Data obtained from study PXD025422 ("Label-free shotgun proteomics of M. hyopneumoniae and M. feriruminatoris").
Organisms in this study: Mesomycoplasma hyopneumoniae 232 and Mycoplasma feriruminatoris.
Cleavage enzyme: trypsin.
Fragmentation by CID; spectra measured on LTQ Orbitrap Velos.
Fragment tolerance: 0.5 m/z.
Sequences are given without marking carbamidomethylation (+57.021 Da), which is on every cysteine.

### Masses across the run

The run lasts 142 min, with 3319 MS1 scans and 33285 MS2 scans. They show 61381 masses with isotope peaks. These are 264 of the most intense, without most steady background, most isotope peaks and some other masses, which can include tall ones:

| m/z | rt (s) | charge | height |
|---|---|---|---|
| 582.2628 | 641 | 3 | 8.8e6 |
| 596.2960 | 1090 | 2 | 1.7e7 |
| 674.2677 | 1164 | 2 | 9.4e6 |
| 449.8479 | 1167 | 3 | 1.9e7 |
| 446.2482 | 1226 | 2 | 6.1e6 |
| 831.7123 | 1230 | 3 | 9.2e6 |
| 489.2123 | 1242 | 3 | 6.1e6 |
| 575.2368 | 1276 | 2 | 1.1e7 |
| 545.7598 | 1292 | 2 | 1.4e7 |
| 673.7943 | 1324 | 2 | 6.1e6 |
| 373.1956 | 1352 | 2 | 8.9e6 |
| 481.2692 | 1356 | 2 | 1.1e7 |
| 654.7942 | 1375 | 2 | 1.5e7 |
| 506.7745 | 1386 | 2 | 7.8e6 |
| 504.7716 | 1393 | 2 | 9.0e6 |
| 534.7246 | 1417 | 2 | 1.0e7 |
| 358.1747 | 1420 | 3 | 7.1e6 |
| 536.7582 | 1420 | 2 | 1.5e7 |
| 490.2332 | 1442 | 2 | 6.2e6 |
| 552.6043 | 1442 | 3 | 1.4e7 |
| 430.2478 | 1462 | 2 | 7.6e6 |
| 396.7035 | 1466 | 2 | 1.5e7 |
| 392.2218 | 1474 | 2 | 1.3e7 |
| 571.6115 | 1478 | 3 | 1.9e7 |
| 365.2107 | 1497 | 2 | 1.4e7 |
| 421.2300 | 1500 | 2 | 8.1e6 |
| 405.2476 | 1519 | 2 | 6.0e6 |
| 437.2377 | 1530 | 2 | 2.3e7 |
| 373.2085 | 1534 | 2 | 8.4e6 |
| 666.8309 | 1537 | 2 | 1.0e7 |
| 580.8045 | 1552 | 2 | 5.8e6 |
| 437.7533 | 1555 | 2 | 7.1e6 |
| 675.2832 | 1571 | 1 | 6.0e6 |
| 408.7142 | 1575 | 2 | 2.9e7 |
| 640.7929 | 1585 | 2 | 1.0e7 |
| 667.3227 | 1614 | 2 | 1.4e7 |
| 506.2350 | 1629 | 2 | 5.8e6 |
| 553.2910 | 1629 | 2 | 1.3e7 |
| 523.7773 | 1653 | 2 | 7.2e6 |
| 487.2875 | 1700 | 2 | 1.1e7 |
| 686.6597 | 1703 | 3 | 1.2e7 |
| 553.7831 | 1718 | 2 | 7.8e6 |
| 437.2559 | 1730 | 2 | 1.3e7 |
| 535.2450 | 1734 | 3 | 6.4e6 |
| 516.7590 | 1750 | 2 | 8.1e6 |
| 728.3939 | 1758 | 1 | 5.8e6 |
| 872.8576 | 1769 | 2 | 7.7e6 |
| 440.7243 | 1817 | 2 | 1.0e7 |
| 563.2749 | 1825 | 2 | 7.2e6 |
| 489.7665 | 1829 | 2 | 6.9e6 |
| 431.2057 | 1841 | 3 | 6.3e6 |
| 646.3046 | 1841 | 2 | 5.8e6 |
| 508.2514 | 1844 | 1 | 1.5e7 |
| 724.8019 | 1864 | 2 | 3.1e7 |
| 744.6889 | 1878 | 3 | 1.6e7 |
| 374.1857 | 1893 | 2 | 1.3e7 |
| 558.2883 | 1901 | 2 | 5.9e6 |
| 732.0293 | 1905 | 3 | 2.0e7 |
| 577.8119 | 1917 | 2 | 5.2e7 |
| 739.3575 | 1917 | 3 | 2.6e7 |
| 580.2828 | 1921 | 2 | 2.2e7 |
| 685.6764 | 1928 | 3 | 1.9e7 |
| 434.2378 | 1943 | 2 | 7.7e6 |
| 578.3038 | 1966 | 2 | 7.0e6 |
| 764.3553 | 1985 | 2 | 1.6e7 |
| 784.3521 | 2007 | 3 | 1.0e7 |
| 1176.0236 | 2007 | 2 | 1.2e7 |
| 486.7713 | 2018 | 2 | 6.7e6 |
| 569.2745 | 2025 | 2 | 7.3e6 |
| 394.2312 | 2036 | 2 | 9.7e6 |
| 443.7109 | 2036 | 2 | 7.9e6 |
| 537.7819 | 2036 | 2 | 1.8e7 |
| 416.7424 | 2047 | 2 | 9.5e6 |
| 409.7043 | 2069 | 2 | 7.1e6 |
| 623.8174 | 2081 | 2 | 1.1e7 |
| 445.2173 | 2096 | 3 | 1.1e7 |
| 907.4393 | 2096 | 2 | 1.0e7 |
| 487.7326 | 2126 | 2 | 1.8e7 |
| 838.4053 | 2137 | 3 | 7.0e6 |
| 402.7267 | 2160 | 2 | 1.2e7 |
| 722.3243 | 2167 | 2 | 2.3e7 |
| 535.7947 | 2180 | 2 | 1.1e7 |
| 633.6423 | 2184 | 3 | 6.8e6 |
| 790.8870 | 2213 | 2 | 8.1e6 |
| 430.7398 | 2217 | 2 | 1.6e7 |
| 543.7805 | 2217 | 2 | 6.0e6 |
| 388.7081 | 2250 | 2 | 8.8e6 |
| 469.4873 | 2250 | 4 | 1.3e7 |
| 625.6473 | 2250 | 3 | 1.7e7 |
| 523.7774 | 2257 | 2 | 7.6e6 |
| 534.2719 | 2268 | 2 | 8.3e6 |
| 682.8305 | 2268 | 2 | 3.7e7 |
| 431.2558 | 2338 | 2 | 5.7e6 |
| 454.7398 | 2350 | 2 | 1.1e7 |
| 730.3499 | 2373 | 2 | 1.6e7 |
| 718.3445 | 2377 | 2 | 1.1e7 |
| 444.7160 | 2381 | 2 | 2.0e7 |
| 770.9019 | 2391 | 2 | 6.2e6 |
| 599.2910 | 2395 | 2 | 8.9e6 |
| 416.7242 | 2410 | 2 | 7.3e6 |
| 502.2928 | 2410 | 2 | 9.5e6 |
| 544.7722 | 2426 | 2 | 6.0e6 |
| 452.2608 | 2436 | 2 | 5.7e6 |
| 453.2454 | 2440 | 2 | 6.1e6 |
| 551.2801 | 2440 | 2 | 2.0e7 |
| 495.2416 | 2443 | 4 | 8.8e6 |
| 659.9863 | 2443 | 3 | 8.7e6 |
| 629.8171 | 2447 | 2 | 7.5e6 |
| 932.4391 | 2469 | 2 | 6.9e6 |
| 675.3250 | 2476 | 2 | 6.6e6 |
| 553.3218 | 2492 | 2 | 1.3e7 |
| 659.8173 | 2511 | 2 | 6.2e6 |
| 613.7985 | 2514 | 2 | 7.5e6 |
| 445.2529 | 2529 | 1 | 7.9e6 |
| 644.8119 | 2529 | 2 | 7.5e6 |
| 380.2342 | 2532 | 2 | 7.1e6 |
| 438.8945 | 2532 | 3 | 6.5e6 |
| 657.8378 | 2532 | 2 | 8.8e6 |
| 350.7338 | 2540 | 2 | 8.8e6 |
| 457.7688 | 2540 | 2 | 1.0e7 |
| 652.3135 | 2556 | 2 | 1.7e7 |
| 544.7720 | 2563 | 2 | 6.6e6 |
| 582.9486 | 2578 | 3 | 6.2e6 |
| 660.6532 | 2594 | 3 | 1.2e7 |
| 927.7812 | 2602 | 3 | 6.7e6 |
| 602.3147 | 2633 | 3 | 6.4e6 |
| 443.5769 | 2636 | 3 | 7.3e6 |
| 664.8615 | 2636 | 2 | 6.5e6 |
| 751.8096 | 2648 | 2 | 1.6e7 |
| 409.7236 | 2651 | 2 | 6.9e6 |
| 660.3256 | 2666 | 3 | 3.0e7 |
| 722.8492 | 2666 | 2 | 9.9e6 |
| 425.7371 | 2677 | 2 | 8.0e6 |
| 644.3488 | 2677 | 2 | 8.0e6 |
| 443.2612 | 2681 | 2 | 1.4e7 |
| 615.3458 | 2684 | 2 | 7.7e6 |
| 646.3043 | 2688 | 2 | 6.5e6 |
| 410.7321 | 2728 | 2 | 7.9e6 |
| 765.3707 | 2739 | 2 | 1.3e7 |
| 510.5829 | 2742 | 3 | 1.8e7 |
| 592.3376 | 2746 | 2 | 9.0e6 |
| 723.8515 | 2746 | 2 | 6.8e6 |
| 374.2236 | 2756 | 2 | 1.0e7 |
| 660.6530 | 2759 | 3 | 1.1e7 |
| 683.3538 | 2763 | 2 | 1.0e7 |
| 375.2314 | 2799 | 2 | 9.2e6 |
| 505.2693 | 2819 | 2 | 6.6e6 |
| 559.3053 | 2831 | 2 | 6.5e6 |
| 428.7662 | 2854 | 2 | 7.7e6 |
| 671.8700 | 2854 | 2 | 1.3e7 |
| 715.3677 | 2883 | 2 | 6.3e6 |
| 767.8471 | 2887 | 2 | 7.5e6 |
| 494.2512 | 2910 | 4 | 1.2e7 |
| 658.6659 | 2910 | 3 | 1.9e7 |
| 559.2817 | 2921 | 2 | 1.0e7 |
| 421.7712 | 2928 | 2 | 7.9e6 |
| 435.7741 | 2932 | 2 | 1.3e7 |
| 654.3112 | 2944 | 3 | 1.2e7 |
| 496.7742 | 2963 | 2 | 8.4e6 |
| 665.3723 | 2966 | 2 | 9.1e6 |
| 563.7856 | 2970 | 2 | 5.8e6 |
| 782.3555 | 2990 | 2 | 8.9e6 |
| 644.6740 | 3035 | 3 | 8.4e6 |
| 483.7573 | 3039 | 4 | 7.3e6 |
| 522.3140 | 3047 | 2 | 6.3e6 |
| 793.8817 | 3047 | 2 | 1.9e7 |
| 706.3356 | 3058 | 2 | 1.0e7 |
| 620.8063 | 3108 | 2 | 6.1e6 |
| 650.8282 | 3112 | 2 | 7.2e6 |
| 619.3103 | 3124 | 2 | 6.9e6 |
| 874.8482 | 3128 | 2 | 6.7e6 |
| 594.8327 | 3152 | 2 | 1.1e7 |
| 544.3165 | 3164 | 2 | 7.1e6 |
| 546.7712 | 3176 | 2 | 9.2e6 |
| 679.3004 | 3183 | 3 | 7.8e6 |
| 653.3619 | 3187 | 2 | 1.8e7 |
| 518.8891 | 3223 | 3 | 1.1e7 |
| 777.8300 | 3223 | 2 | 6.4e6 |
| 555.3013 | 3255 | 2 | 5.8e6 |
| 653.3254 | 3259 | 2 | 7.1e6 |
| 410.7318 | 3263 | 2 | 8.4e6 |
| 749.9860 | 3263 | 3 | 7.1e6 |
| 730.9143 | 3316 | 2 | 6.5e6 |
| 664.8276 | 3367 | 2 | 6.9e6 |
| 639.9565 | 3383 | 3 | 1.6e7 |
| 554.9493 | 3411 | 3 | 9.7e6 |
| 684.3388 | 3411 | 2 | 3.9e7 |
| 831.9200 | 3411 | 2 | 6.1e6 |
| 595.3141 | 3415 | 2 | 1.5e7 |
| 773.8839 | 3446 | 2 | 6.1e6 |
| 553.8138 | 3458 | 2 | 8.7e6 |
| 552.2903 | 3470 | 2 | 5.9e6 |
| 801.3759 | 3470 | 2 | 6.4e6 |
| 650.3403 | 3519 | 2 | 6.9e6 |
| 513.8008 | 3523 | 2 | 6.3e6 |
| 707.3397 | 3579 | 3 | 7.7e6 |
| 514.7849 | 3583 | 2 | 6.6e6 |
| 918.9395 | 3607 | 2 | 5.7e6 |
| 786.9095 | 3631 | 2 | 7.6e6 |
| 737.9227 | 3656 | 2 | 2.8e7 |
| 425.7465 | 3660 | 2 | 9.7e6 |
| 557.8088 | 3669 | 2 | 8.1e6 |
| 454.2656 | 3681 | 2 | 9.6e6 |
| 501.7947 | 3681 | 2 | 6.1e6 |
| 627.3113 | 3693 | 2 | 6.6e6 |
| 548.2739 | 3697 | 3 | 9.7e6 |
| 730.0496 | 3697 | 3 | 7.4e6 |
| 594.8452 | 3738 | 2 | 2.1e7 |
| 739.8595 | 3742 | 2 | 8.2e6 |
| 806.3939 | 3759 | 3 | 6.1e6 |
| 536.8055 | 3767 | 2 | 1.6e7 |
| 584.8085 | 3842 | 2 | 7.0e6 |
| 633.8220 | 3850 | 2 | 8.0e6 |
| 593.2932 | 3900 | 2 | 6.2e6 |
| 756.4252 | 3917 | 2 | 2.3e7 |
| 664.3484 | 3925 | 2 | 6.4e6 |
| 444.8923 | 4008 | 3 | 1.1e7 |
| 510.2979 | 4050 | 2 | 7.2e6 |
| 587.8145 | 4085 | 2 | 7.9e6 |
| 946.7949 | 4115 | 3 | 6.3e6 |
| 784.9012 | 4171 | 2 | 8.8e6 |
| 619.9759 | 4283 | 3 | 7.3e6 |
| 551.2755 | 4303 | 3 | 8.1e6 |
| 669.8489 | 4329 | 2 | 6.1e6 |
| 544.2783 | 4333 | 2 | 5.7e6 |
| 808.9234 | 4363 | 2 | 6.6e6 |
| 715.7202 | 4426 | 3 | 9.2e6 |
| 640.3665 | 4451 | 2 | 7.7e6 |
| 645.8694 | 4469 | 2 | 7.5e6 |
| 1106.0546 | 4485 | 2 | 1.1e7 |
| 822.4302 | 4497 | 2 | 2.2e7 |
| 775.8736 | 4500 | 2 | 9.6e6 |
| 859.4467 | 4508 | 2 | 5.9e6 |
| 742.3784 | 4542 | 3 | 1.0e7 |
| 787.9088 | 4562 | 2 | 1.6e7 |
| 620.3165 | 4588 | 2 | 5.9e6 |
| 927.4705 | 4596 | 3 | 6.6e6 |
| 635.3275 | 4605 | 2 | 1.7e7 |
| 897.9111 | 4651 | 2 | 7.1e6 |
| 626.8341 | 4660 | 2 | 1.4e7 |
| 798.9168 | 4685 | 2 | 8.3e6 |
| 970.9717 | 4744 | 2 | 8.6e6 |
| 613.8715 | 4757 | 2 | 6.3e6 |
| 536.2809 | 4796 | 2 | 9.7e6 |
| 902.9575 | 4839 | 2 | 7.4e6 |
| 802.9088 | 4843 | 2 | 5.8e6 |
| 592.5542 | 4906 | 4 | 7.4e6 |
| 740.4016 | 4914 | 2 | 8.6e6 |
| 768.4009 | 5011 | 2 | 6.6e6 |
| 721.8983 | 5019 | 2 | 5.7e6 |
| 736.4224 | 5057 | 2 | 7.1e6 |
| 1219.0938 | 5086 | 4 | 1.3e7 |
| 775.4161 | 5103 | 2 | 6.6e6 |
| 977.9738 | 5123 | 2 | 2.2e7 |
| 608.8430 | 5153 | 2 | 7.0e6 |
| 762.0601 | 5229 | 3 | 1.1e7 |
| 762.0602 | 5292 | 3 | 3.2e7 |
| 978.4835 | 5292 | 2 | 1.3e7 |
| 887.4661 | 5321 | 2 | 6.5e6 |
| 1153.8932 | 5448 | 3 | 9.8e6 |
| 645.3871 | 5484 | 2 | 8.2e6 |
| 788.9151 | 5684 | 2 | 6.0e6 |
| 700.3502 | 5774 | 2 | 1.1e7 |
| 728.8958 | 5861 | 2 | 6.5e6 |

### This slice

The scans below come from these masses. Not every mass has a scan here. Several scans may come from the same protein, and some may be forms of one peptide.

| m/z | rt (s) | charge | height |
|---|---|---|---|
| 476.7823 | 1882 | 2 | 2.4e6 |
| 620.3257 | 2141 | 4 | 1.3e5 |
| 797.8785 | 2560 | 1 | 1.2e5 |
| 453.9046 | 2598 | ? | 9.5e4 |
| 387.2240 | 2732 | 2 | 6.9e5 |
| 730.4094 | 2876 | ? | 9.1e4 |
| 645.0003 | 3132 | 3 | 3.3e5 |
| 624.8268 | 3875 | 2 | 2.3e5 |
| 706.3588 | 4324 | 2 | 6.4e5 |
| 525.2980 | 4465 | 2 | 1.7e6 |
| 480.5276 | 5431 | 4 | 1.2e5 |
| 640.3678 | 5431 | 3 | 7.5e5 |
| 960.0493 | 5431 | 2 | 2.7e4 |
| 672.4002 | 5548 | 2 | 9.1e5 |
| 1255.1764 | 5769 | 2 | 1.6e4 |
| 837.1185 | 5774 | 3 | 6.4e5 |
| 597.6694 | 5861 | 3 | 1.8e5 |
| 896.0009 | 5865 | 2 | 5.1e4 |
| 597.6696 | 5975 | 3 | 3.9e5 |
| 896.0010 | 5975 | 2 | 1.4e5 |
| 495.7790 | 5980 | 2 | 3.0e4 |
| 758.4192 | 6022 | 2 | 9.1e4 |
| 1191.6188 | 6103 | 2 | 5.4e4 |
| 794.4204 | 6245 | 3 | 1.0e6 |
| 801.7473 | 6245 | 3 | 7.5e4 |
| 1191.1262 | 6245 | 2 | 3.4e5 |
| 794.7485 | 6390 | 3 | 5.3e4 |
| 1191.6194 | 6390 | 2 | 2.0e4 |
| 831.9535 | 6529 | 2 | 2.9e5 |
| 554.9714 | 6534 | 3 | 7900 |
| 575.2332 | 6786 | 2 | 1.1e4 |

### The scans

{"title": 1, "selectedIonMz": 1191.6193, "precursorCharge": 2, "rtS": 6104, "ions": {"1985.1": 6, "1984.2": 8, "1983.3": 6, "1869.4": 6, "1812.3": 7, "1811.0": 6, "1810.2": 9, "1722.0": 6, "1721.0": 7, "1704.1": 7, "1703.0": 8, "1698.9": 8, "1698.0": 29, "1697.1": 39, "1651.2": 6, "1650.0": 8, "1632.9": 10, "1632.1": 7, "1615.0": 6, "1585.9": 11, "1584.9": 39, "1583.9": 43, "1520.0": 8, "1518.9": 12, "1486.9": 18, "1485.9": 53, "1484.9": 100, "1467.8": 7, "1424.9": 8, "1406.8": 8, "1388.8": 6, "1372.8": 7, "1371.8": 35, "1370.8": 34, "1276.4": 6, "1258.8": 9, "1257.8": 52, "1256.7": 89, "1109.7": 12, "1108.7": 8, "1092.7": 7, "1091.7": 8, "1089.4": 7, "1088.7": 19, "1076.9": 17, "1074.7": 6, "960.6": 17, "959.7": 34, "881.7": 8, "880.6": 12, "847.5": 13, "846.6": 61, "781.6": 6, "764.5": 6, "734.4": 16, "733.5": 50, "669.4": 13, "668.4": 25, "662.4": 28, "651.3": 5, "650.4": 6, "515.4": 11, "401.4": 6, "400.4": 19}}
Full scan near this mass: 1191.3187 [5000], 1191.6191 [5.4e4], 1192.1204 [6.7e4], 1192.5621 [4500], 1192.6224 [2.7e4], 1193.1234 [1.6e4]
Ranked matches: {"ETIN[+0.9840]NILVNNPAEILAFDQPR": "65%", "ETINN[+0.9840]ILVNNPAEILAFDQPR": "25%"}
Positional isomers that this scan does not fully resolve.
Protein: Phosphotriesterase-related protein (mhp389, Q600R5, Mesomycoplasma hyopneumoniae)
Fragment ions, taking the likeliest candidate:
- 1484.9: y13
- 1256.7: y11
- 846.6: y7
- 1485.9: y13 isotope
- 1257.8: y11 isotope
- 733.5: y6
- 1583.9: y14
- 1584.9: y14 isotope
- 1697.1: y15
- 1371.8: y12 isotope
- 959.7: y8
- 1370.8: y12
- 1698.0: y15 isotope
- 662.4: y5
- 668.4: b6-H2O
- 1088.7: y9
- 400.4: y3
- 1076.9: y19++
- 960.6: y8 isotope
- 734.4: y6 isotope
- 847.5: y7 isotope
- 1109.7: b10-NH3
- 880.6: b8-H2O
- 1518.9: b14-H2O
- 515.4: y4
- 1632.9: b15-NH3
- 1810.2: y16
- 1703.0: b16-H2O
- 1650.0: b15
- 1520.0: b14-H2O isotope
- 1406.8: b13-NH3
- 1108.7: b10-H2O
- 1984.2: b18 isotope
- 1467.8: y13-NH3
- 1721.0: b16
- 1632.1: b15-H2O
- 1722.0: b16 isotope
- 1811.0: y16 isotope
- 401.4: y3 isotope
- 1983.3: b18
- 781.6: b7-H2O

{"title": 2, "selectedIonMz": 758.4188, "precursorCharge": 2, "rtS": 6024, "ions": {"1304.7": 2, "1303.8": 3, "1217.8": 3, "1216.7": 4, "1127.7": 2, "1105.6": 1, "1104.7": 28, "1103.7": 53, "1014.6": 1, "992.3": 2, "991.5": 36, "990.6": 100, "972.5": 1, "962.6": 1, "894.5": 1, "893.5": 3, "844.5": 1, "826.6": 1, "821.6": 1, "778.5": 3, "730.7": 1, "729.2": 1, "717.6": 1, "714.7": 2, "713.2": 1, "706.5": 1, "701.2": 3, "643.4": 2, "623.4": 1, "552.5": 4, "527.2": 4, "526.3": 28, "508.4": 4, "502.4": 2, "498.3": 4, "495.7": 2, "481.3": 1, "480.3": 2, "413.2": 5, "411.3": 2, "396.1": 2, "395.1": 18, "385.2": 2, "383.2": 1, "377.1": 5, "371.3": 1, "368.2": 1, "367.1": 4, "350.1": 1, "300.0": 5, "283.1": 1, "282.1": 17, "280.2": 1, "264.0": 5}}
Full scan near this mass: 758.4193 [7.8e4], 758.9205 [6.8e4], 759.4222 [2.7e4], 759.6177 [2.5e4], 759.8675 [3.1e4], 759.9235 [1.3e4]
Ranked matches: {"DPSILPDYIIELK": "99%"}
Protein: Phosphotriesterase-related protein (mhp389, Q600R5, Mesomycoplasma hyopneumoniae)
Fragment ions:
- 990.6: y8
- 1103.7: y9
- 991.5: y8 isotope
- 1104.7: y9 isotope
- 526.3: b5
- 395.1: b4-H2O
- 282.1: b3-H2O
- 413.2: b4
- 300.0: b3
- 552.5: y9++
- 498.3: a5
- 508.4: b5-H2O
- 1216.7: y10
- 527.2: b5 isotope
- 778.5: y6
- 1217.8: y10 isotope
- 893.5: y7
- 1303.8: y11
- 701.2: y12++
- 385.2: a4
- 643.4: y11-H2O++
- 502.4: y4
- 1304.7: y11 isotope
- 894.5: y7 isotope

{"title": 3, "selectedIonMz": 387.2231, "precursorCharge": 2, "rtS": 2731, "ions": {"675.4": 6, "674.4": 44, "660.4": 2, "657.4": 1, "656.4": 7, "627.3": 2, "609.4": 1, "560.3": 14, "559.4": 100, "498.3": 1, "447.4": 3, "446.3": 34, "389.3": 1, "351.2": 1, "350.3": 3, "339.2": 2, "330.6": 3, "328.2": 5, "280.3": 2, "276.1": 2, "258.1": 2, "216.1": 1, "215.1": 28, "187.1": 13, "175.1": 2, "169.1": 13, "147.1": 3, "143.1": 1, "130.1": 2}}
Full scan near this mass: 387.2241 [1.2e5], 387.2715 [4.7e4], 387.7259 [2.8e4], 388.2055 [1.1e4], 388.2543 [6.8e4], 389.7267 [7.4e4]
Ranked matches: {"VDLGLEK": "99%"}
Protein: Phosphotriesterase-related protein (mhp389, Q600R5, Mesomycoplasma hyopneumoniae)
Fragment ions:
- 559.4: y5
- 674.4: y6
- 446.3: y4
- 215.1: b2
- 560.3: y5 isotope
- 187.1: a2
- 656.4: y6-H2O
- 675.4: y6 isotope
- 328.2: b3
- 447.4: y4 isotope
- 147.1: y1
- 276.1: y2
- 627.3: b6
- 609.4: b6-H2O
- 498.3: b5

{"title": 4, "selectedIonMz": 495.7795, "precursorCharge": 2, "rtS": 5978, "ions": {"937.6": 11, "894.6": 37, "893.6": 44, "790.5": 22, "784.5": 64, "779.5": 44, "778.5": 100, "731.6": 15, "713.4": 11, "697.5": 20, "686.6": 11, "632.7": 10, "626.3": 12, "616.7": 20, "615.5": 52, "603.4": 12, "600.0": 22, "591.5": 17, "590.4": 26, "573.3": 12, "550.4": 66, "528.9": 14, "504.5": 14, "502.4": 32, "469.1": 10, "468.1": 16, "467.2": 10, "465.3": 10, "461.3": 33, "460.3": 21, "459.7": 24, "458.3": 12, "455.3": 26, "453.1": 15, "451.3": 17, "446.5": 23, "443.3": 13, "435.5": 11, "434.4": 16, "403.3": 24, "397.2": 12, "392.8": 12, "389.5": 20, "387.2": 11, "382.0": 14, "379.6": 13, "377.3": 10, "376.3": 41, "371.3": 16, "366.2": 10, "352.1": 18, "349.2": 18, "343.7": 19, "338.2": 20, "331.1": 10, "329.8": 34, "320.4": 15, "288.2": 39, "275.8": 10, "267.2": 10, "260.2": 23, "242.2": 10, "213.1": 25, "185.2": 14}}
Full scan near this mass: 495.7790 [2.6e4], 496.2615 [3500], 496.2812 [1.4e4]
Against scan 2, this peptide measures about 525.28 Da lighter. Shared peaks include scan 2's y4, y6 and y7.
Ranked matches: {"PDYIIELK": "99%"}
Protein: Phosphotriesterase-related protein (mhp389, Q600R5, Mesomycoplasma hyopneumoniae)
Fragment ions:
- 778.5: y6
- 615.5: y5
- 779.5: y6 isotope
- 893.6: y7
- 376.3: b3
- 502.4: y4
- 213.1: b2
- 260.2: y2
- 389.5: y3
- 371.3: y3-H2O
- 185.2: a2
- 713.4: b6-H2O
- 242.2: y2-H2O
- 377.3: b3 isotope

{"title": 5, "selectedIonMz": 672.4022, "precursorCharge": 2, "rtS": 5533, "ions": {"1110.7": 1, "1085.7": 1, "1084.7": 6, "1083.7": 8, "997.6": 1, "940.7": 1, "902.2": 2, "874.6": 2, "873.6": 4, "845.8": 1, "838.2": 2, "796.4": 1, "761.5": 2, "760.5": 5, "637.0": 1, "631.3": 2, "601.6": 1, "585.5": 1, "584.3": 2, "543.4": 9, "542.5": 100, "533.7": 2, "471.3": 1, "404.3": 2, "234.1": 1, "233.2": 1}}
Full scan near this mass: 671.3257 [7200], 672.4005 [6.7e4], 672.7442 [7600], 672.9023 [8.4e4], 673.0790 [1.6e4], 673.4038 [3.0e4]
Ranked matches: {"FIPLLEQVGISK": "99%"}
Protein: Phosphotriesterase-related protein (mhp389, Q600R5, Mesomycoplasma hyopneumoniae)
Fragment ions:
- 542.5: y10++
- 1083.7: y10
- 1084.7: y10 isotope
- 760.5: y7
- 873.6: y8
- 874.6: y8 isotope
- 761.5: y7 isotope
- 631.3: y6
- 404.3: y4
- 233.2: a2
- 997.6: b9
- 1110.7: b10
- 471.3: b4

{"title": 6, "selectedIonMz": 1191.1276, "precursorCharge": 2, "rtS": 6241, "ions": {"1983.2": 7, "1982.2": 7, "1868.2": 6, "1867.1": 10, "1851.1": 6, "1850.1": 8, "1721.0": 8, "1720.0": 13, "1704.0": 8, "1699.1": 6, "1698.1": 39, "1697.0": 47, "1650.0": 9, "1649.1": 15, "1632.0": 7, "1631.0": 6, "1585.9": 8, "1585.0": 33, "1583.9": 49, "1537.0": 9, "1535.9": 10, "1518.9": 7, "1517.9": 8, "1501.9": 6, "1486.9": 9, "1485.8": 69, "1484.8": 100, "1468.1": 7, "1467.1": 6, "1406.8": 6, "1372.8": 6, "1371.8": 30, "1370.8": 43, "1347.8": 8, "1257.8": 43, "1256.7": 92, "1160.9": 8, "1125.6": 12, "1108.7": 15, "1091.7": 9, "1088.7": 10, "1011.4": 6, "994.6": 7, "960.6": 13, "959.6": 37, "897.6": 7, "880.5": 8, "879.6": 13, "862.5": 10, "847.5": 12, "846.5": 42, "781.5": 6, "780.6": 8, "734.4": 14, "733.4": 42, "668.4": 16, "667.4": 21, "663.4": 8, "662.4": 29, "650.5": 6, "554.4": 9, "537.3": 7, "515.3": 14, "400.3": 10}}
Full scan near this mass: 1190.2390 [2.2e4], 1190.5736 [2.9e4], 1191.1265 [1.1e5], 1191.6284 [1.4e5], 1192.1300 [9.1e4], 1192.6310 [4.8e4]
Ranked matches: {"ETINNILVNNPAEILAFDQPR": "99%"}
Protein: Phosphotriesterase-related protein (mhp389, Q600R5, Mesomycoplasma hyopneumoniae)
Fragment ions:
- 1484.8: y13
- 1256.7: y11
- 1485.8: y13 isotope
- 1583.9: y14
- 1697.0: y15
- 1370.8: y12
- 1257.8: y11 isotope
- 733.4: y6
- 846.5: y7
- 1698.1: y15 isotope
- 959.6: y8
- 1585.0: y14 isotope
- 1371.8: y12 isotope
- 662.4: y5
- 667.4: b6-H2O
- 1649.1: b15
- 1108.7: b10-NH3
- 515.3: y4
- 734.4: y6 isotope
- 960.6: y8 isotope
- 1720.0: b16
- 879.6: b8-H2O
- 1125.6: b10
- 847.5: y7 isotope
- 1535.9: b14
- 1088.7: y9
- 1867.1: b17
- 400.3: y3
- 554.4: b5-H2O
- 1537.0: b14 isotope
- 1650.0: b15 isotope
- 1517.9: b14-H2O
- 780.6: b7-H2O
- 1721.0: b16 isotope
- 1850.1: b17-NH3
- 663.4: y5 isotope
- 1632.0: b15-NH3
- 1983.2: b18 isotope
- 897.6: b8
- 994.6: b9-NH3
- 1982.2: b18
- 1851.1: b17-NH3 isotope
- 1631.0: b15-H2O
- 1868.2: b17 isotope

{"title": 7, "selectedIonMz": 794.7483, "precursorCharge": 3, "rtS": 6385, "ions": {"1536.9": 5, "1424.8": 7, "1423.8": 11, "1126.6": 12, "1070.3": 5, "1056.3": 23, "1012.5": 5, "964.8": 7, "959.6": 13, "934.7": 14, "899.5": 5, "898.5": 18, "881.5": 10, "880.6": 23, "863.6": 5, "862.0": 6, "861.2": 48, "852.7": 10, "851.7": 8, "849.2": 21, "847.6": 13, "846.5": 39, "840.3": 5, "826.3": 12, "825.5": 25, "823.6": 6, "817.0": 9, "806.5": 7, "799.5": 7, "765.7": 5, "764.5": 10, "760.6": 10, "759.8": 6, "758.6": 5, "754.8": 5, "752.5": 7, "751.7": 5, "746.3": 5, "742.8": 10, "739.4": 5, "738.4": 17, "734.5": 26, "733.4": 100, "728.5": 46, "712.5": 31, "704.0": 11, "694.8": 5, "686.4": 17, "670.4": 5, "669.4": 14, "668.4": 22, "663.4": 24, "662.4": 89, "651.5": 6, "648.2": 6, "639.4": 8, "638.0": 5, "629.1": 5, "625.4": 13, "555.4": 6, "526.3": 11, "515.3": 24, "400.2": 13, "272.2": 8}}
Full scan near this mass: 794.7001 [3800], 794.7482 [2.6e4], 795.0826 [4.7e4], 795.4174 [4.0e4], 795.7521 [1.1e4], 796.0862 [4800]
Compared with scan 6, this peptide measures about 0.98 Da heavier. Recurring here: scan 6's y3, y4, y5, y6, y7 and y8.
Ranked matches: {"ETIN[+0.9840]NILVNNPAEILAFDQPR": "65%", "ETINN[+0.9840]ILVNNPAEILAFDQPR": "30%"}
Positional isomers that this scan does not fully resolve.
Protein: Phosphotriesterase-related protein (mhp389, Q600R5, Mesomycoplasma hyopneumoniae)
Fragment ions, taking the likeliest candidate:
- 733.4: y6
- 662.4: y5
- 861.2: b16++
- 846.5: y7
- 712.5: b13++
- 734.5: y6 isotope
- 825.5: b15++
- 515.3: y4
- 663.4: y5 isotope
- 880.6: b8-H2O
- 1056.3: b19++
- 668.4: b6-H2O
- 849.2: y15++
- 898.5: b8
- 686.4: b6
- 934.7: b17++
- 847.6: y7 isotope
- 400.2: y3
- 959.6: y8
- 1126.6: b10
- 1423.8: b13
- 742.8: y13++
- 272.2: y2
- 1424.8: b13 isotope
- 799.5: b7
- 1012.5: b9
- 899.5: b8 isotope
- 629.1: y11++
- 1536.9: b14

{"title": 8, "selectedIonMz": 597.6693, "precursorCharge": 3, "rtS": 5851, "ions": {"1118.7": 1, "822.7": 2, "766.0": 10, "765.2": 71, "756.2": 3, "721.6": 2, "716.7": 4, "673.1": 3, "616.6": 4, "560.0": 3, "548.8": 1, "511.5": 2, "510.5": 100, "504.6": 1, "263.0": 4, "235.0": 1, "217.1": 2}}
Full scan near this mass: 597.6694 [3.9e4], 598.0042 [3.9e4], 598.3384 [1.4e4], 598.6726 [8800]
Ranked matches: {"FDPSILPDYIIELKK": "90%"}
Protein: Phosphotriesterase-related protein (mhp389, Q600R5, Mesomycoplasma hyopneumoniae)
Fragment ions:
- 510.5: y13+++
- 765.2: y13++
- 263.0: b2
- 716.7: y12++
- 616.6: y10++
- 235.0: a2
- 1118.7: y9

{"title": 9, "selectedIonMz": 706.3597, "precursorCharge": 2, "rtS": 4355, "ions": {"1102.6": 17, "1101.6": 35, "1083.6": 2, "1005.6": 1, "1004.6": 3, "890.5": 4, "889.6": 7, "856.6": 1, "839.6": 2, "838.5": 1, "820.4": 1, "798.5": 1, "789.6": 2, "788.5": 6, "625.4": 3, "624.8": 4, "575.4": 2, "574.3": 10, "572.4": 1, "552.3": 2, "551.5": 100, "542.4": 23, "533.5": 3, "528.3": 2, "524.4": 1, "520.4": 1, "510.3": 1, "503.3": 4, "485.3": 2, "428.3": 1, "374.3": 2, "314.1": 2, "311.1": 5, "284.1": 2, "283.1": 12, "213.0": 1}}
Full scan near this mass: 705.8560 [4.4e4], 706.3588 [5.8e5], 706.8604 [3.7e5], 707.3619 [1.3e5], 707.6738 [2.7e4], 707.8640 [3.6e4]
Ranked matches: {"YFPDTTLAENIK": "99%"}
Protein: Phosphotriesterase-related protein (mhp389, Q600R5, Mesomycoplasma hyopneumoniae)
Fragment ions:
- 551.5: y10++
- 1101.6: y10
- 542.4: y10-H2O++
- 1102.6: y10 isotope
- 283.1: a2
- 574.3: y5
- 889.6: y8
- 788.5: y7
- 311.1: b2
- 503.3: y4
- 624.8: y11++
- 890.5: y8 isotope
- 1004.6: y9
- 575.4: y5 isotope
- 1083.6: y10-H2O
- 789.6: y7 isotope
- 820.4: b7-H2O
- 1005.6: y9 isotope

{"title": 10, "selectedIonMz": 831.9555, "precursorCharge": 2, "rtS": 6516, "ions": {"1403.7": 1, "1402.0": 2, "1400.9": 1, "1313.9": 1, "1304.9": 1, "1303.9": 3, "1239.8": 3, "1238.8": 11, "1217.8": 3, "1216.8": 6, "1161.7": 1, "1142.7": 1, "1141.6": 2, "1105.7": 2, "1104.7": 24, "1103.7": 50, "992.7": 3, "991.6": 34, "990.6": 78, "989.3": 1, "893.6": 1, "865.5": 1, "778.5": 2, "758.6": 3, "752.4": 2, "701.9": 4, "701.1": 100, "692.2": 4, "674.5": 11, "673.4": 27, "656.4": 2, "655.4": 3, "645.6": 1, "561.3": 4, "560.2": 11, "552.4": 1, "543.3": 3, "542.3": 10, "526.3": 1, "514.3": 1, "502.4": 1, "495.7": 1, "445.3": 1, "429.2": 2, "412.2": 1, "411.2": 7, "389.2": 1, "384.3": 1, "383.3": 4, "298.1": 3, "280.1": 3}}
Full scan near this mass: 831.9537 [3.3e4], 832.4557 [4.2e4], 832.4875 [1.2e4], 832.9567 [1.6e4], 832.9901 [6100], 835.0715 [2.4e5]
Against scan 2, this peptide measures about 147.07 Da heavier. The peaks in common include that scan's y4, y6, y8, y9, y10, y11 and y12++. Shifted by that mass: that scan's b4 to 560.2 (b5 here), b5 to 673.4 (b6 here).
Ranked matches: {"FDPSILPDYIIELK": "99%"}
Protein: Phosphotriesterase-related protein (mhp389, Q600R5, Mesomycoplasma hyopneumoniae)
Fragment ions:
- 701.1: y12++
- 990.6: y8
- 1103.7: y9
- 991.6: y8 isotope
- 673.4: b6
- 1104.7: y9 isotope
- 560.2: b5
- 674.5: b6 isotope
- 542.3: b5-H2O
- 1216.8: y10
- 561.3: b5 isotope
- 692.2: y12-H2O++
- 1217.8: y10 isotope
- 655.4: b6-H2O
- 543.3: b5-H2O isotope
- 1303.9: y11
- 758.6: y13++
- 656.4: b6-H2O isotope
- 778.5: y6
- 502.4: y4
- 1304.9: y11 isotope
- 1403.7: b12

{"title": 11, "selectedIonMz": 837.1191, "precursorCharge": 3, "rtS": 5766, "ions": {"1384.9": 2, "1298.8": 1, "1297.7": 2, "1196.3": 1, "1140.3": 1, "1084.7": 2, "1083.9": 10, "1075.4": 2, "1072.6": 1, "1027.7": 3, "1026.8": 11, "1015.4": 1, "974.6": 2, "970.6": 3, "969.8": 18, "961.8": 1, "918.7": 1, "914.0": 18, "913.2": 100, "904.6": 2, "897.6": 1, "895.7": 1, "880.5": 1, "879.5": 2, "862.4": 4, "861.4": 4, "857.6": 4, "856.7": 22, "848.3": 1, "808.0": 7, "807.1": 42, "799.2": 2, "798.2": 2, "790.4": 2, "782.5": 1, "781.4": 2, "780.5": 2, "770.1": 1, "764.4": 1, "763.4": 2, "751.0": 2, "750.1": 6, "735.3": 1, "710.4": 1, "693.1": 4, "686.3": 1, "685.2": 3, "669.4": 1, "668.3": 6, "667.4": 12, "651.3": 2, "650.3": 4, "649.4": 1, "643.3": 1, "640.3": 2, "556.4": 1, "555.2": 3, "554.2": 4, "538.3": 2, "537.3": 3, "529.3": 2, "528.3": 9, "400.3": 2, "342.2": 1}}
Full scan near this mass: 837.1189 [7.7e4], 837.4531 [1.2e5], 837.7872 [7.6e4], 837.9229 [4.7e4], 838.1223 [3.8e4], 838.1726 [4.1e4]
Against scan 6, the neutral mass is about 128.09 Da heavier. Shifted by that mass: that scan's y3 to 528.3 (y4 here), y5 to 790.4 (y6 here), y6 to 861.4 (y7 here), y7 to 974.6 (y8 here).
Ranked matches: {"ETINNILVNNPAEILAFDQPRK": "99%"}
Protein: Phosphotriesterase-related protein (mhp389, Q600R5, Mesomycoplasma hyopneumoniae)
Fragment ions:
- 913.2: y16++
- 807.1: y14++
- 856.7: y15++
- 969.8: y17++
- 667.4: b6-H2O
- 1026.8: y18++
- 1083.9: y19++
- 528.3: y4
- 750.1: y13++
- 554.2: b5-H2O
- 861.4: y7
- 693.1: y12++
- 685.2: b6
- 790.4: y6
- 780.5: b7-H2O
- 974.6: y8
- 529.3: y4 isotope
- 686.3: b6 isotope

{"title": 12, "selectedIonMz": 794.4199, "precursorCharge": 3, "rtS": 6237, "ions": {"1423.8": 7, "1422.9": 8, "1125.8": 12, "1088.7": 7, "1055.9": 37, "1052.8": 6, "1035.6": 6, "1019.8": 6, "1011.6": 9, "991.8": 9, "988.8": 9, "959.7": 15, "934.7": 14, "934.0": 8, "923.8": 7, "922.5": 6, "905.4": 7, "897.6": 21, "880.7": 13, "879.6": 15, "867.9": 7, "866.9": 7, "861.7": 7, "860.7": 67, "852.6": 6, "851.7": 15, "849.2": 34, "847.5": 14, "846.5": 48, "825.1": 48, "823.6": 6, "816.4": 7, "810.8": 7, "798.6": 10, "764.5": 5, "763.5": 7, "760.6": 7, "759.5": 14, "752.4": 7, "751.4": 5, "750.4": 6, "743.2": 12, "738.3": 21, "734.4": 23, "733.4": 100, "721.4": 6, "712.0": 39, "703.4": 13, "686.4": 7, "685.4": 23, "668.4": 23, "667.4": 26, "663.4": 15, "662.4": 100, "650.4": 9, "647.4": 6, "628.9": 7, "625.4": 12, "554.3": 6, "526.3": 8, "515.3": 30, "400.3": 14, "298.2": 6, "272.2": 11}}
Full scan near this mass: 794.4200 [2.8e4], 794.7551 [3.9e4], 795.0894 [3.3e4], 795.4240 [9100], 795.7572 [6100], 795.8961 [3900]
Same neutral mass as scan 6, in a different charge state and at about the same time. Recurring here: scan 6's b8, y3, y4, y5, y6, y7, y8 and y9.
Ranked matches: {"ETINNILVNNPAEILAFDQPR": "99%"}
Protein: Phosphotriesterase-related protein (mhp389, Q600R5, Mesomycoplasma hyopneumoniae)
Fragment ions:
- 662.4: y5
- 733.4: y6
- 860.7: b16++
- 825.1: b15++
- 846.5: y7
- 712.0: b13++
- 1055.9: b19++
- 849.2: y15++
- 515.3: y4
- 667.4: b6-H2O
- 734.4: y6 isotope
- 685.4: b6
- 897.6: b8
- 959.7: y8
- 663.4: y5 isotope
- 851.7: b16-H2O++
- 879.6: b8-H2O
- 400.3: y3
- 847.5: y7 isotope
- 759.5: b14-H2O++
- 743.2: y13++
- 272.2: y2
- 798.6: b7
- 991.8: b18++
- 1011.6: b9
- 1422.9: b13
- 934.0: b17++
- 1088.7: y9
- 628.9: y11++
- 686.4: b6 isotope
- 1423.8: b13 isotope
- 647.4: b12++
- 1019.8: y18++

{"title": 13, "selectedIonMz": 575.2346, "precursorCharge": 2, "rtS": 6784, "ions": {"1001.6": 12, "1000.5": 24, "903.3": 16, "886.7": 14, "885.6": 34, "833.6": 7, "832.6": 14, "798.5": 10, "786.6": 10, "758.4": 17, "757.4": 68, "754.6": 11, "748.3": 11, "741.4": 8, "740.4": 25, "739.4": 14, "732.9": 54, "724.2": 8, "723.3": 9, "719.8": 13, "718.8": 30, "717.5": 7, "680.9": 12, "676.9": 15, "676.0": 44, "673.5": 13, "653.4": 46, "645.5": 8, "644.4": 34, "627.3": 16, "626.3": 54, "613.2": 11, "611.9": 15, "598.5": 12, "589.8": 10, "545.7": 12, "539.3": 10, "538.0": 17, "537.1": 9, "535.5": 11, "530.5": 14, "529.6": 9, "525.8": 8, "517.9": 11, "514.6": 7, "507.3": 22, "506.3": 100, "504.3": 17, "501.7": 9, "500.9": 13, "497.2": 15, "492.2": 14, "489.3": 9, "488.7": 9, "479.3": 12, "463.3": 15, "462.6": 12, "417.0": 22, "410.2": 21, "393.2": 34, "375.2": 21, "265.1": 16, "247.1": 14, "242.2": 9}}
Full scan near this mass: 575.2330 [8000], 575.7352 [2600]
Ranked matches: {"DMYSFLQDM": "99%"}
Fragment ions:
- 506.3: y4
- 757.4: b6
- 626.3: b5-H2O
- 653.4: y5
- 393.2: y3
- 644.4: b5
- 885.6: b7
- 740.4: y6
- 1000.5: b8
- 507.3: y4 isotope
- 375.2: y3-H2O
- 410.2: b3
- 758.4: b6 isotope
- 265.1: y2
- 627.3: b5-H2O isotope
- 903.3: y7
- 497.2: b4
- 739.4: b6-H2O
- 247.1: b2
- 886.7: b7 isotope
- 1001.6: b8 isotope
- 479.3: b4-H2O
- 489.3: y4-NH3
- 723.3: y6-NH3
- 741.4: y6 isotope
- 645.5: b5 isotope

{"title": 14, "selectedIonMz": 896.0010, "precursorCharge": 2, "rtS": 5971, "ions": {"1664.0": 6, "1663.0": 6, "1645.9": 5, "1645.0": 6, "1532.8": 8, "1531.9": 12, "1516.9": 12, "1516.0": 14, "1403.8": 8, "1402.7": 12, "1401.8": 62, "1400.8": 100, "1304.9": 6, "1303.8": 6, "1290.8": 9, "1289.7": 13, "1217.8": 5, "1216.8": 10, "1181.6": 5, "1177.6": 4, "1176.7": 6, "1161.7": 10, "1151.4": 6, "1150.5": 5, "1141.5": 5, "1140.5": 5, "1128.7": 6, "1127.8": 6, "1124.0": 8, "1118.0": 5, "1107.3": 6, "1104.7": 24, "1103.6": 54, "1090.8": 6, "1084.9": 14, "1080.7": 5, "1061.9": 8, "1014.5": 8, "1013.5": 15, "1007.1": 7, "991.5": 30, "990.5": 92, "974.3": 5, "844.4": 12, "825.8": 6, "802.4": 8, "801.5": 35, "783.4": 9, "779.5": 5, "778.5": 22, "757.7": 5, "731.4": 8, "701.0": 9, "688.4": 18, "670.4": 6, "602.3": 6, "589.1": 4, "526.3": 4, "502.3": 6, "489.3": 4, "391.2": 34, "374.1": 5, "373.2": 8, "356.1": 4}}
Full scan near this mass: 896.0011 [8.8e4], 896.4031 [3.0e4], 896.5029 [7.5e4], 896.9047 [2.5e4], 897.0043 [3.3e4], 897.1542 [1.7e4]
Compared with scan 10, this peptide measures about 128.09 Da heavier. Recurring here: that scan's y4, y6, y8, y9, y10, y11 and y12++. Shifted by that mass: that scan's b5 to 688.4 (b6 here), b6 to 801.5 (b7 here), b12 to 1531.9 (b13 here).
Ranked matches: {"KFDPSILPDYIIELK": "99%"}
Protein: Phosphotriesterase-related protein (mhp389, Q600R5, Mesomycoplasma hyopneumoniae)
Fragment ions:
- 1400.8: y12
- 990.5: y8
- 1401.8: y12 isotope
- 1103.6: y9
- 801.5: b7
- 391.2: b3
- 991.5: y8 isotope
- 1104.7: y9 isotope
- 778.5: y6
- 688.4: b6
- 1013.5: b9
- 1516.0: y13
- 1289.7: b11
- 1516.9: y13 isotope
- 1531.9: b13
- 1216.8: y10
- 783.4: b7-H2O
- 701.0: y12++
- 1290.8: b11 isotope
- 1532.8: b13 isotope
- 802.4: b7 isotope
- 373.2: b3-H2O
- 1014.5: b9 isotope
- 1664.0: y14 isotope
- 502.3: y4
- 670.4: b6-H2O
- 1663.0: y14
- 1176.7: b10
- 1303.8: y11
- 779.5: y6 isotope
- 1217.8: y10 isotope
- 1177.6: b10 isotope

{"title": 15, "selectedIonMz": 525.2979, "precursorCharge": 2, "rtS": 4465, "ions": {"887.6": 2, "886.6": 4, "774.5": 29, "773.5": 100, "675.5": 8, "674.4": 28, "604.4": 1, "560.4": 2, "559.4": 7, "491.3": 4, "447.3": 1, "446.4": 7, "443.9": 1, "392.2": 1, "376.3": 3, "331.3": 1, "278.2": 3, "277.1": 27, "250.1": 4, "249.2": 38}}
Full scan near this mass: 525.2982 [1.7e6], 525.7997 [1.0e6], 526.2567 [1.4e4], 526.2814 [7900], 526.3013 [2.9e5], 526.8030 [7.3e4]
Relative to scan 3, the neutral mass is about 276.15 Da heavier. The peaks in common include scan 3's y4, y5 and y6. Shifted by that mass: that scan's b2 to 491.3 (b4 here), b3 to 604.4 (b5 here), b5 to 774.5 (b7 here).
Ranked matches: {"YLVDLGLEK": "99%"}
Protein: Phosphotriesterase-related protein (mhp389, Q600R5, Mesomycoplasma hyopneumoniae)
Fragment ions:
- 773.5: y7
- 249.2: a2
- 774.5: b7
- 674.4: y6
- 277.1: b2
- 675.5: y6 isotope
- 559.4: y5
- 446.4: y4
- 491.3: b4
- 886.6: y8
- 376.3: b3
- 560.4: y5 isotope
- 887.6: y8 isotope
- 604.4: b5
- 447.3: y4 isotope

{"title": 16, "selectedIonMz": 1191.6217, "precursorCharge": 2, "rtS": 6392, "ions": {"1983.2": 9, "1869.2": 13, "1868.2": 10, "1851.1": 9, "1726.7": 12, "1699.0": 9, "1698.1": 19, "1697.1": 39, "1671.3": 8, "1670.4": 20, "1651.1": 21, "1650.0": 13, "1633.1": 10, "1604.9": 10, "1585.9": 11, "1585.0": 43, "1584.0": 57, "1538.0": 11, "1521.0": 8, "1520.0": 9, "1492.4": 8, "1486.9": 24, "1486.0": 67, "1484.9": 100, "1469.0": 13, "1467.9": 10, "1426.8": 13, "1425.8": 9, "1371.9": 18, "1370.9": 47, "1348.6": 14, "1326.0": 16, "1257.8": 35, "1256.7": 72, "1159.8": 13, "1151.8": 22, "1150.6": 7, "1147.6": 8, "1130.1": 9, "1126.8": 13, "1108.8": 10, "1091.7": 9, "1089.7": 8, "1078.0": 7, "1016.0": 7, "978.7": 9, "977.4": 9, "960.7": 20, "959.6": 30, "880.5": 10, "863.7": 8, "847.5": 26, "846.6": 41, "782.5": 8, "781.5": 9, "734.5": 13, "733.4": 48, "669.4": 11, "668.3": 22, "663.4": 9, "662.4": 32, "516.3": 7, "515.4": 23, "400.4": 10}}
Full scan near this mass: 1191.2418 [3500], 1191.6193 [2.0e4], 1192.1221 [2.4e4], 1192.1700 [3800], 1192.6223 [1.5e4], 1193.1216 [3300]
Compared with scan 6, this peptide measures about 0.99 Da heavier. Shared peaks include scan 6's y6, y7, y8, y11, y12, y13, y14 and y15.
Ranked matches: {"ETIN[+0.9840]NILVNNPAEILAFDQPR": "65%", "ETINN[+0.9840]ILVNNPAEILAFDQPR": "25%"}
Positional isomers that this scan does not fully resolve.
Protein: Phosphotriesterase-related protein (mhp389, Q600R5, Mesomycoplasma hyopneumoniae)
Fragment ions, taking the likeliest candidate:
- 1484.9: y13
- 1256.7: y11
- 1486.0: y13 isotope
- 1584.0: y14
- 733.4: y6
- 1370.9: y12
- 1585.0: y14 isotope
- 846.6: y7
- 1697.1: y15
- 1257.8: y11 isotope
- 662.4: y5
- 959.6: y8
- 847.5: y7 isotope
- 515.4: y4
- 960.7: y8 isotope
- 1698.1: y15 isotope
- 1371.9: y12 isotope
- 1650.0: b15
- 734.5: y6 isotope
- 1126.8: b10
- 1869.2: b17 isotope
- 1159.8: y10
- 1108.8: b10-H2O
- 400.4: y3
- 880.5: b8-H2O
- 1868.2: b17
- 663.4: y5 isotope
- 781.5: b7-H2O
- 1851.1: b17-NH3
- 1983.2: b18
- 516.3: y4 isotope

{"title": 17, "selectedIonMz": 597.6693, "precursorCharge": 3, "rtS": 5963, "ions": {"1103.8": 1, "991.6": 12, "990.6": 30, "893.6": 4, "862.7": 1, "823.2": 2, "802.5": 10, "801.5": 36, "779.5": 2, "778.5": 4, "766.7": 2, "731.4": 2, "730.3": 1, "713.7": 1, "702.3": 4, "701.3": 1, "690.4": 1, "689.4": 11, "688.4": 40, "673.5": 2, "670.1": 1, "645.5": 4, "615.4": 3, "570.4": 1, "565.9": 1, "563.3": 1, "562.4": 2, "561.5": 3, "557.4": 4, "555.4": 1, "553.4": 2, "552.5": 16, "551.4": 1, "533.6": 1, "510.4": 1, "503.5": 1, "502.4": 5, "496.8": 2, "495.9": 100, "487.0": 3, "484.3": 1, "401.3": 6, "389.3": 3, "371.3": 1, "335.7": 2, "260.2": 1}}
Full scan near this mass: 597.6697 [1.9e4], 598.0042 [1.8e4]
The same neutral mass as scan 14, at another charge and at about the same time. Recurring here: that scan's b6, b7, y4, y6 and y8.
Ranked matches: {"KFDPSILPDYIIELK": "99%"}
Protein: Phosphotriesterase-related protein (mhp389, Q600R5, Mesomycoplasma hyopneumoniae)
Fragment ions:
- 495.9: y8++
- 688.4: b6
- 801.5: b7
- 990.6: y8
- 552.5: y9++
- 991.6: y8 isotope
- 689.4: b6 isotope
- 802.5: b7 isotope
- 401.3: b7++
- 502.4: y4
- 893.6: y7
- 778.5: y6
- 702.3: b12++
- 557.4: b5-H2O
- 645.5: b11++
- 615.4: y5
- 487.0: y8-H2O++
- 389.3: y3
- 766.7: b13++
- 779.5: y6 isotope
- 503.5: y4 isotope

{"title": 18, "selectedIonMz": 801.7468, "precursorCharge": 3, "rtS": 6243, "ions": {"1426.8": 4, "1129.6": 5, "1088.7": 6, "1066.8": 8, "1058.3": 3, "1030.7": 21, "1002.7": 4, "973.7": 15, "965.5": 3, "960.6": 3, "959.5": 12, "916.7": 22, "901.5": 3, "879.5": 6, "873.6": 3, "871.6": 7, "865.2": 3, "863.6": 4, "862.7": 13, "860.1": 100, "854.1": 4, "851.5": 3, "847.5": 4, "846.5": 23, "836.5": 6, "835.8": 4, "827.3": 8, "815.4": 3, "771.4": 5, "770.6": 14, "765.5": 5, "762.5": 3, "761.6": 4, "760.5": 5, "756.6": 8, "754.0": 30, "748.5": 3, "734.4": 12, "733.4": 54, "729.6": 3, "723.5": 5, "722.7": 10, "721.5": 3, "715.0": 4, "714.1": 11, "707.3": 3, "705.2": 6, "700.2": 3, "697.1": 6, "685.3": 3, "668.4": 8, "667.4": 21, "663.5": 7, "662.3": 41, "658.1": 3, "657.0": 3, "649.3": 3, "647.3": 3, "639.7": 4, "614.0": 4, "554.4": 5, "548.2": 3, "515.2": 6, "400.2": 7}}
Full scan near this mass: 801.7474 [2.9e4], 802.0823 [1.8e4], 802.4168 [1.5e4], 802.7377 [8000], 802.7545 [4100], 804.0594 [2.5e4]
Relative to scan 6, the neutral mass is about 21.98 Da heavier. Recurring here: scan 6's y3, y4, y5, y6, y7 and y8.
Ranked matches: {"ETINNILVNNPAEILAFDQPR plus a sodium ion in place of a proton (+21.982 Da), site not determined": "90%"}
Protein: Phosphotriesterase-related protein (mhp389, Q600R5, Mesomycoplasma hyopneumoniae)
Fragment ions:
- 860.1: y15++
- 733.4: y6
- 662.3: y5
- 754.0: y13++
- 846.5: y7
- 916.7: y16++
- 1030.7: y18++
- 667.4: b6-H2O
- 973.7: y17++
- 770.6: b14-H2O++
- 862.7: b16-H2O++
- 959.5: y8
- 734.4: y6 isotope
- 714.1: b13-H2O++
- 722.7: b13++
- 1066.8: b19++
- 400.2: y3
- 871.6: b16++
- 663.5: y5 isotope
- 515.2: y4
- 879.5: b8-H2O
- 847.5: y7 isotope
- 1002.7: b18++
- 960.6: y8 isotope
- 647.3: b12++
- 685.3: b6

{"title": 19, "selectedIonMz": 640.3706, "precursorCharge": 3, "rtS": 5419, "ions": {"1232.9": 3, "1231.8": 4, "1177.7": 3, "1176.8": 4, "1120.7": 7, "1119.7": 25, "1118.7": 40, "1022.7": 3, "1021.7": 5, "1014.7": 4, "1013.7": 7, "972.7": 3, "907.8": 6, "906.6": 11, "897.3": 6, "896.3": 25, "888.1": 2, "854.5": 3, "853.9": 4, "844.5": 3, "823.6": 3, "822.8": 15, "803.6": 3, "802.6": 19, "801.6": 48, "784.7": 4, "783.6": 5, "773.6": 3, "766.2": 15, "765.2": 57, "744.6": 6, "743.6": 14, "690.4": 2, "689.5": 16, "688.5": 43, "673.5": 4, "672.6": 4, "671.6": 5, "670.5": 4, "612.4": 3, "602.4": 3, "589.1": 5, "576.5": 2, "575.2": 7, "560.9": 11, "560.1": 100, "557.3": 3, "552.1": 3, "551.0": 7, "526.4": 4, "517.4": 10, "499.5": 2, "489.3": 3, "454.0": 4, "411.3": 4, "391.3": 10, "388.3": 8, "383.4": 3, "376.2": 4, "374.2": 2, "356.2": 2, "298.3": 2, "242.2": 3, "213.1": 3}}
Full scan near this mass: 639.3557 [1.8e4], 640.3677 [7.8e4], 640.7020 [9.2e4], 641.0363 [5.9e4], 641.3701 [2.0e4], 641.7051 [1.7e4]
Against scan 14, the neutral mass is about 128.10 Da heavier. Shared peaks include scan 14's b3, b6, b7, b9 and b10. Shifted by that mass, divided by the ion's charge: that scan's y6 to 906.6 (y7 here), y8 to 1118.7 (y9 here), y9 to 1231.8 (y10 here), y12++ to 765.2 (y13++ here).
Ranked matches: {"KFDPSILPDYIIELKK": "99%"}
Protein: Phosphotriesterase-related protein (mhp389, Q600R5, Mesomycoplasma hyopneumoniae)
Fragment ions:
- 560.1: y9++
- 765.2: y13++
- 801.6: b7
- 688.5: b6
- 1118.7: y9
- 896.3: y15++
- 1119.7: y9 isotope
- 802.6: b7 isotope
- 689.5: b6 isotope
- 822.8: y14++
- 743.6: y6
- 906.6: y7
- 517.4: y4
- 391.3: b3
- 388.3: y3
- 1013.7: b9
- 744.6: y6 isotope
- 907.8: y7 isotope
- 1021.7: y8
- 589.1: b10++
- 1231.8: y10
- 670.5: b6-H2O
- 1176.8: b10
- 1014.7: b9 isotope
- 1022.7: y8 isotope
- 1232.9: y10 isotope
- 557.3: b5-H2O
- 1177.7: b10 isotope

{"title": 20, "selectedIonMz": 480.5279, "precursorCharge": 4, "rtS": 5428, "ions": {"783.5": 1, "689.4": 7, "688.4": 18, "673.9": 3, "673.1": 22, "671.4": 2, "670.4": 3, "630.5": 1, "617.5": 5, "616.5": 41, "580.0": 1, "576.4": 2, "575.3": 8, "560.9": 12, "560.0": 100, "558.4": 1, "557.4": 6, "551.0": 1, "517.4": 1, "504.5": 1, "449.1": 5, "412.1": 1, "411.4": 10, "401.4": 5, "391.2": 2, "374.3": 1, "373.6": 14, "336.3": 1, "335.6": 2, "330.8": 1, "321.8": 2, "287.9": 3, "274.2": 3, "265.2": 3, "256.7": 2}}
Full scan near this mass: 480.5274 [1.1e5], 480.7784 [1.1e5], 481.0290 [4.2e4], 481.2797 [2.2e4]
Same neutral mass as scan 19, in a different charge state and at about the same time. The peaks in common include scan 19's b3, b6 and y9++.
Ranked matches: {"KFDPSILPDYIIELKK": "90%"}
Protein: Phosphotriesterase-related protein (mhp389, Q600R5, Mesomycoplasma hyopneumoniae)
Fragment ions:
- 560.0: y9++
- 616.5: y10++
- 673.1: y11++
- 688.4: b6
- 373.6: y9+++
- 411.4: y10+++
- 575.3: b5
- 689.4: b6 isotope
- 557.4: b5-H2O
- 449.1: y11+++
- 401.4: b7++
- 670.4: b6-H2O
- 576.4: b5 isotope
- 391.2: b3
- 671.4: b6-H2O isotope
- 558.4: b5-H2O isotope

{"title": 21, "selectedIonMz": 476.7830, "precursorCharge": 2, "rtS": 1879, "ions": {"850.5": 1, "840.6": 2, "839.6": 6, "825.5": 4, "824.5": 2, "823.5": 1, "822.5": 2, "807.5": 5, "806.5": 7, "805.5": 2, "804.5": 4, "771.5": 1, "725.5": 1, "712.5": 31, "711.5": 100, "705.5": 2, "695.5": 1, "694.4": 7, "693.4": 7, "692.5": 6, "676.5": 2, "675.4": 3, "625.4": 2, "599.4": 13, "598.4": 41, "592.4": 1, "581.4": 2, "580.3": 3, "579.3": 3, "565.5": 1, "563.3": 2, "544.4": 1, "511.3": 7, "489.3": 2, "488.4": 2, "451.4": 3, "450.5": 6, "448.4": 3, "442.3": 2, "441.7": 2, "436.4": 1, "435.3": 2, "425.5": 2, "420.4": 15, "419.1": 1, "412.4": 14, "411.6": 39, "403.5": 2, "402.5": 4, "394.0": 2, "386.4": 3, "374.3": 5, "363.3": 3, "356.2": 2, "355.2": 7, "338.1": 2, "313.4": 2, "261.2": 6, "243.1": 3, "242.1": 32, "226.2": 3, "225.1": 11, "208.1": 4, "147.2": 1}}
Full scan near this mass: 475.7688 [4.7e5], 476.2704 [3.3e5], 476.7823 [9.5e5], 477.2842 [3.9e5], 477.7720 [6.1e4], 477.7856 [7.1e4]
Ranked matches: {"IQISHLNK": "99%"}
Protein: Phosphotriesterase-related protein (mhp389, Q600R5, Mesomycoplasma hyopneumoniae)
Fragment ions:
- 711.5: y6
- 598.4: y5
- 242.1: b2
- 712.5: y6 isotope
- 420.4: y7++
- 599.4: y5 isotope
- 225.1: b2-NH3
- 806.5: b7
- 693.4: y6-H2O
- 511.3: y4
- 355.2: b3
- 839.6: y7
- 692.5: b6
- 261.2: y2
- 374.3: y3
- 807.5: b7 isotope
- 675.4: b6-NH3
- 840.6: y7 isotope
- 822.5: y7-NH3
- 442.3: b4
- 147.2: y1
- 823.5: y7-NH3 isotope

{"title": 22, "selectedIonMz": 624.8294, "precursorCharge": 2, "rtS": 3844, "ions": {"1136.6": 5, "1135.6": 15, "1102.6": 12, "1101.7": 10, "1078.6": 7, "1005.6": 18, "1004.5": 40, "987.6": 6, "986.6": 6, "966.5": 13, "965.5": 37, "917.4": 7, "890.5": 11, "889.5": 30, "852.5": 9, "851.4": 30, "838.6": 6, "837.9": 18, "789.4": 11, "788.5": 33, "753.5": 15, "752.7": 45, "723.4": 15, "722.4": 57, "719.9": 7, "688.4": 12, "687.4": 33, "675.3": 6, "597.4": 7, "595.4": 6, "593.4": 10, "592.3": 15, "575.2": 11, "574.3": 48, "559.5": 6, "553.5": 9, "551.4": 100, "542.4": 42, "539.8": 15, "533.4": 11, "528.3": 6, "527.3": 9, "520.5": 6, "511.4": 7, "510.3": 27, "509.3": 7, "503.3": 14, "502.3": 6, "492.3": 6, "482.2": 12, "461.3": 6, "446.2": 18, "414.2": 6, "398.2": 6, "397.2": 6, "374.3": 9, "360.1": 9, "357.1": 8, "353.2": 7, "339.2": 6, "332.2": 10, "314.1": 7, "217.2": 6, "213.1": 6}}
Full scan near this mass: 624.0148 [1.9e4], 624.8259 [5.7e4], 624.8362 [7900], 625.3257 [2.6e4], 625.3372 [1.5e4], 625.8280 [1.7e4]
Relative to scan 9, the neutral mass is about 163.06 Da lighter. The peaks in common include scan 9's y4, y5, y7, y8, y9, y10 and y10++.
Ranked matches: {"FPDTTLAENIK": "99%"}
Protein: Phosphotriesterase-related protein (mhp389, Q600R5, Mesomycoplasma hyopneumoniae)
Fragment ions:
- 551.4: y10++
- 574.3: y5
- 542.4: y10-H2O++
- 1004.5: y9
- 788.5: y7
- 687.4: y6
- 889.5: y8
- 1005.6: y9 isotope
- 503.3: y4
- 1102.6: b10
- 688.4: y6 isotope
- 575.2: y5 isotope
- 789.4: y7 isotope
- 890.5: y8 isotope
- 332.2: a3
- 1101.7: y10
- 360.1: b3
- 374.3: y3
- 357.1: y3-NH3
- 217.2: a2
- 986.6: y9-H2O
- 461.3: b4
- 675.3: b6

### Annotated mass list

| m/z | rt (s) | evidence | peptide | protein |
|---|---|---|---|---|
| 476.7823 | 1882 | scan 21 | IQISHLNK | mhp389 |
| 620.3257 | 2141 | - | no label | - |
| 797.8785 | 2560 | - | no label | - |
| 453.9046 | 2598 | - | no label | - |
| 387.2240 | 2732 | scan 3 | VDLGLEK | mhp389 |
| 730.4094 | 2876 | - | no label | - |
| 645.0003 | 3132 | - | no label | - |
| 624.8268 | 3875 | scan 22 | FPDTTLAENIK | mhp389 |
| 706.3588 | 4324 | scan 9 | YFPDTTLAENIK | mhp389 |
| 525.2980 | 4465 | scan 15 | YLVDLGLEK | mhp389 |
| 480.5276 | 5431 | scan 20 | KFDPSILPDYIIELKK | mhp389 |
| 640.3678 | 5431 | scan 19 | KFDPSILPDYIIELKK | mhp389 |
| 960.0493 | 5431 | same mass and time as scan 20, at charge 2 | KFDPSILPDYIIELKK | mhp389 |
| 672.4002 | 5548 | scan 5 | FIPLLEQVGISK | mhp389 |
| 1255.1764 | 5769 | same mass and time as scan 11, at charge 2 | ETINNILVNNPAEILAFDQPRK | mhp389 |
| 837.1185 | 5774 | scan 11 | ETINNILVNNPAEILAFDQPRK | mhp389 |
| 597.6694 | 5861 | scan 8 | FDPSILPDYIIELKK | mhp389 |
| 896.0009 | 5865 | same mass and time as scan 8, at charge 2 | FDPSILPDYIIELKK | mhp389 |
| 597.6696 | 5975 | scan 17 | KFDPSILPDYIIELK | mhp389 |
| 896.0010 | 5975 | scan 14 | KFDPSILPDYIIELK | mhp389 |
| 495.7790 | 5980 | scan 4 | PDYIIELK | mhp389 |
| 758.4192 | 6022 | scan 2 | DPSILPDYIIELK | mhp389 |
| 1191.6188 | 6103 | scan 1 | ETIN[+0.9840]NILVNNPAEILAFDQPR (site uncertain) | mhp389 |
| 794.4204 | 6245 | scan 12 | ETINNILVNNPAEILAFDQPR | mhp389 |
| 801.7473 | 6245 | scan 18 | ETINNILVNNPAEILAFDQPR with a sodium ion in place of a proton (+21.982 Da); the site is not settled | mhp389 |
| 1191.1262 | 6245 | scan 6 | ETINNILVNNPAEILAFDQPR | mhp389 |
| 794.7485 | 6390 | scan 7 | ETIN[+0.9840]NILVNNPAEILAFDQPR (site uncertain) | mhp389 |
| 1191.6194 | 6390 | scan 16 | ETIN[+0.9840]NILVNNPAEILAFDQPR (site uncertain) | mhp389 |
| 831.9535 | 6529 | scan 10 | FDPSILPDYIIELK | mhp389 |
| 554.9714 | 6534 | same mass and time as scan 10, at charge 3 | FDPSILPDYIIELK | mhp389 |
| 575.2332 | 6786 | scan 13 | DMYSFLQDM | - |

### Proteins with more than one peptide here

- Scans 1, 2, 3, 4, 5, 6, 7, 8, 9, 10, 11, 12, 14, 15, 16, 17, 18, 19, 20, 21 and 22: 14 peptides of Phosphotriesterase-related protein (mhp389, Q600R5, Mesomycoplasma hyopneumoniae). These scans cover residues 208-215, 243-263 and 298-346 of its 350 residues.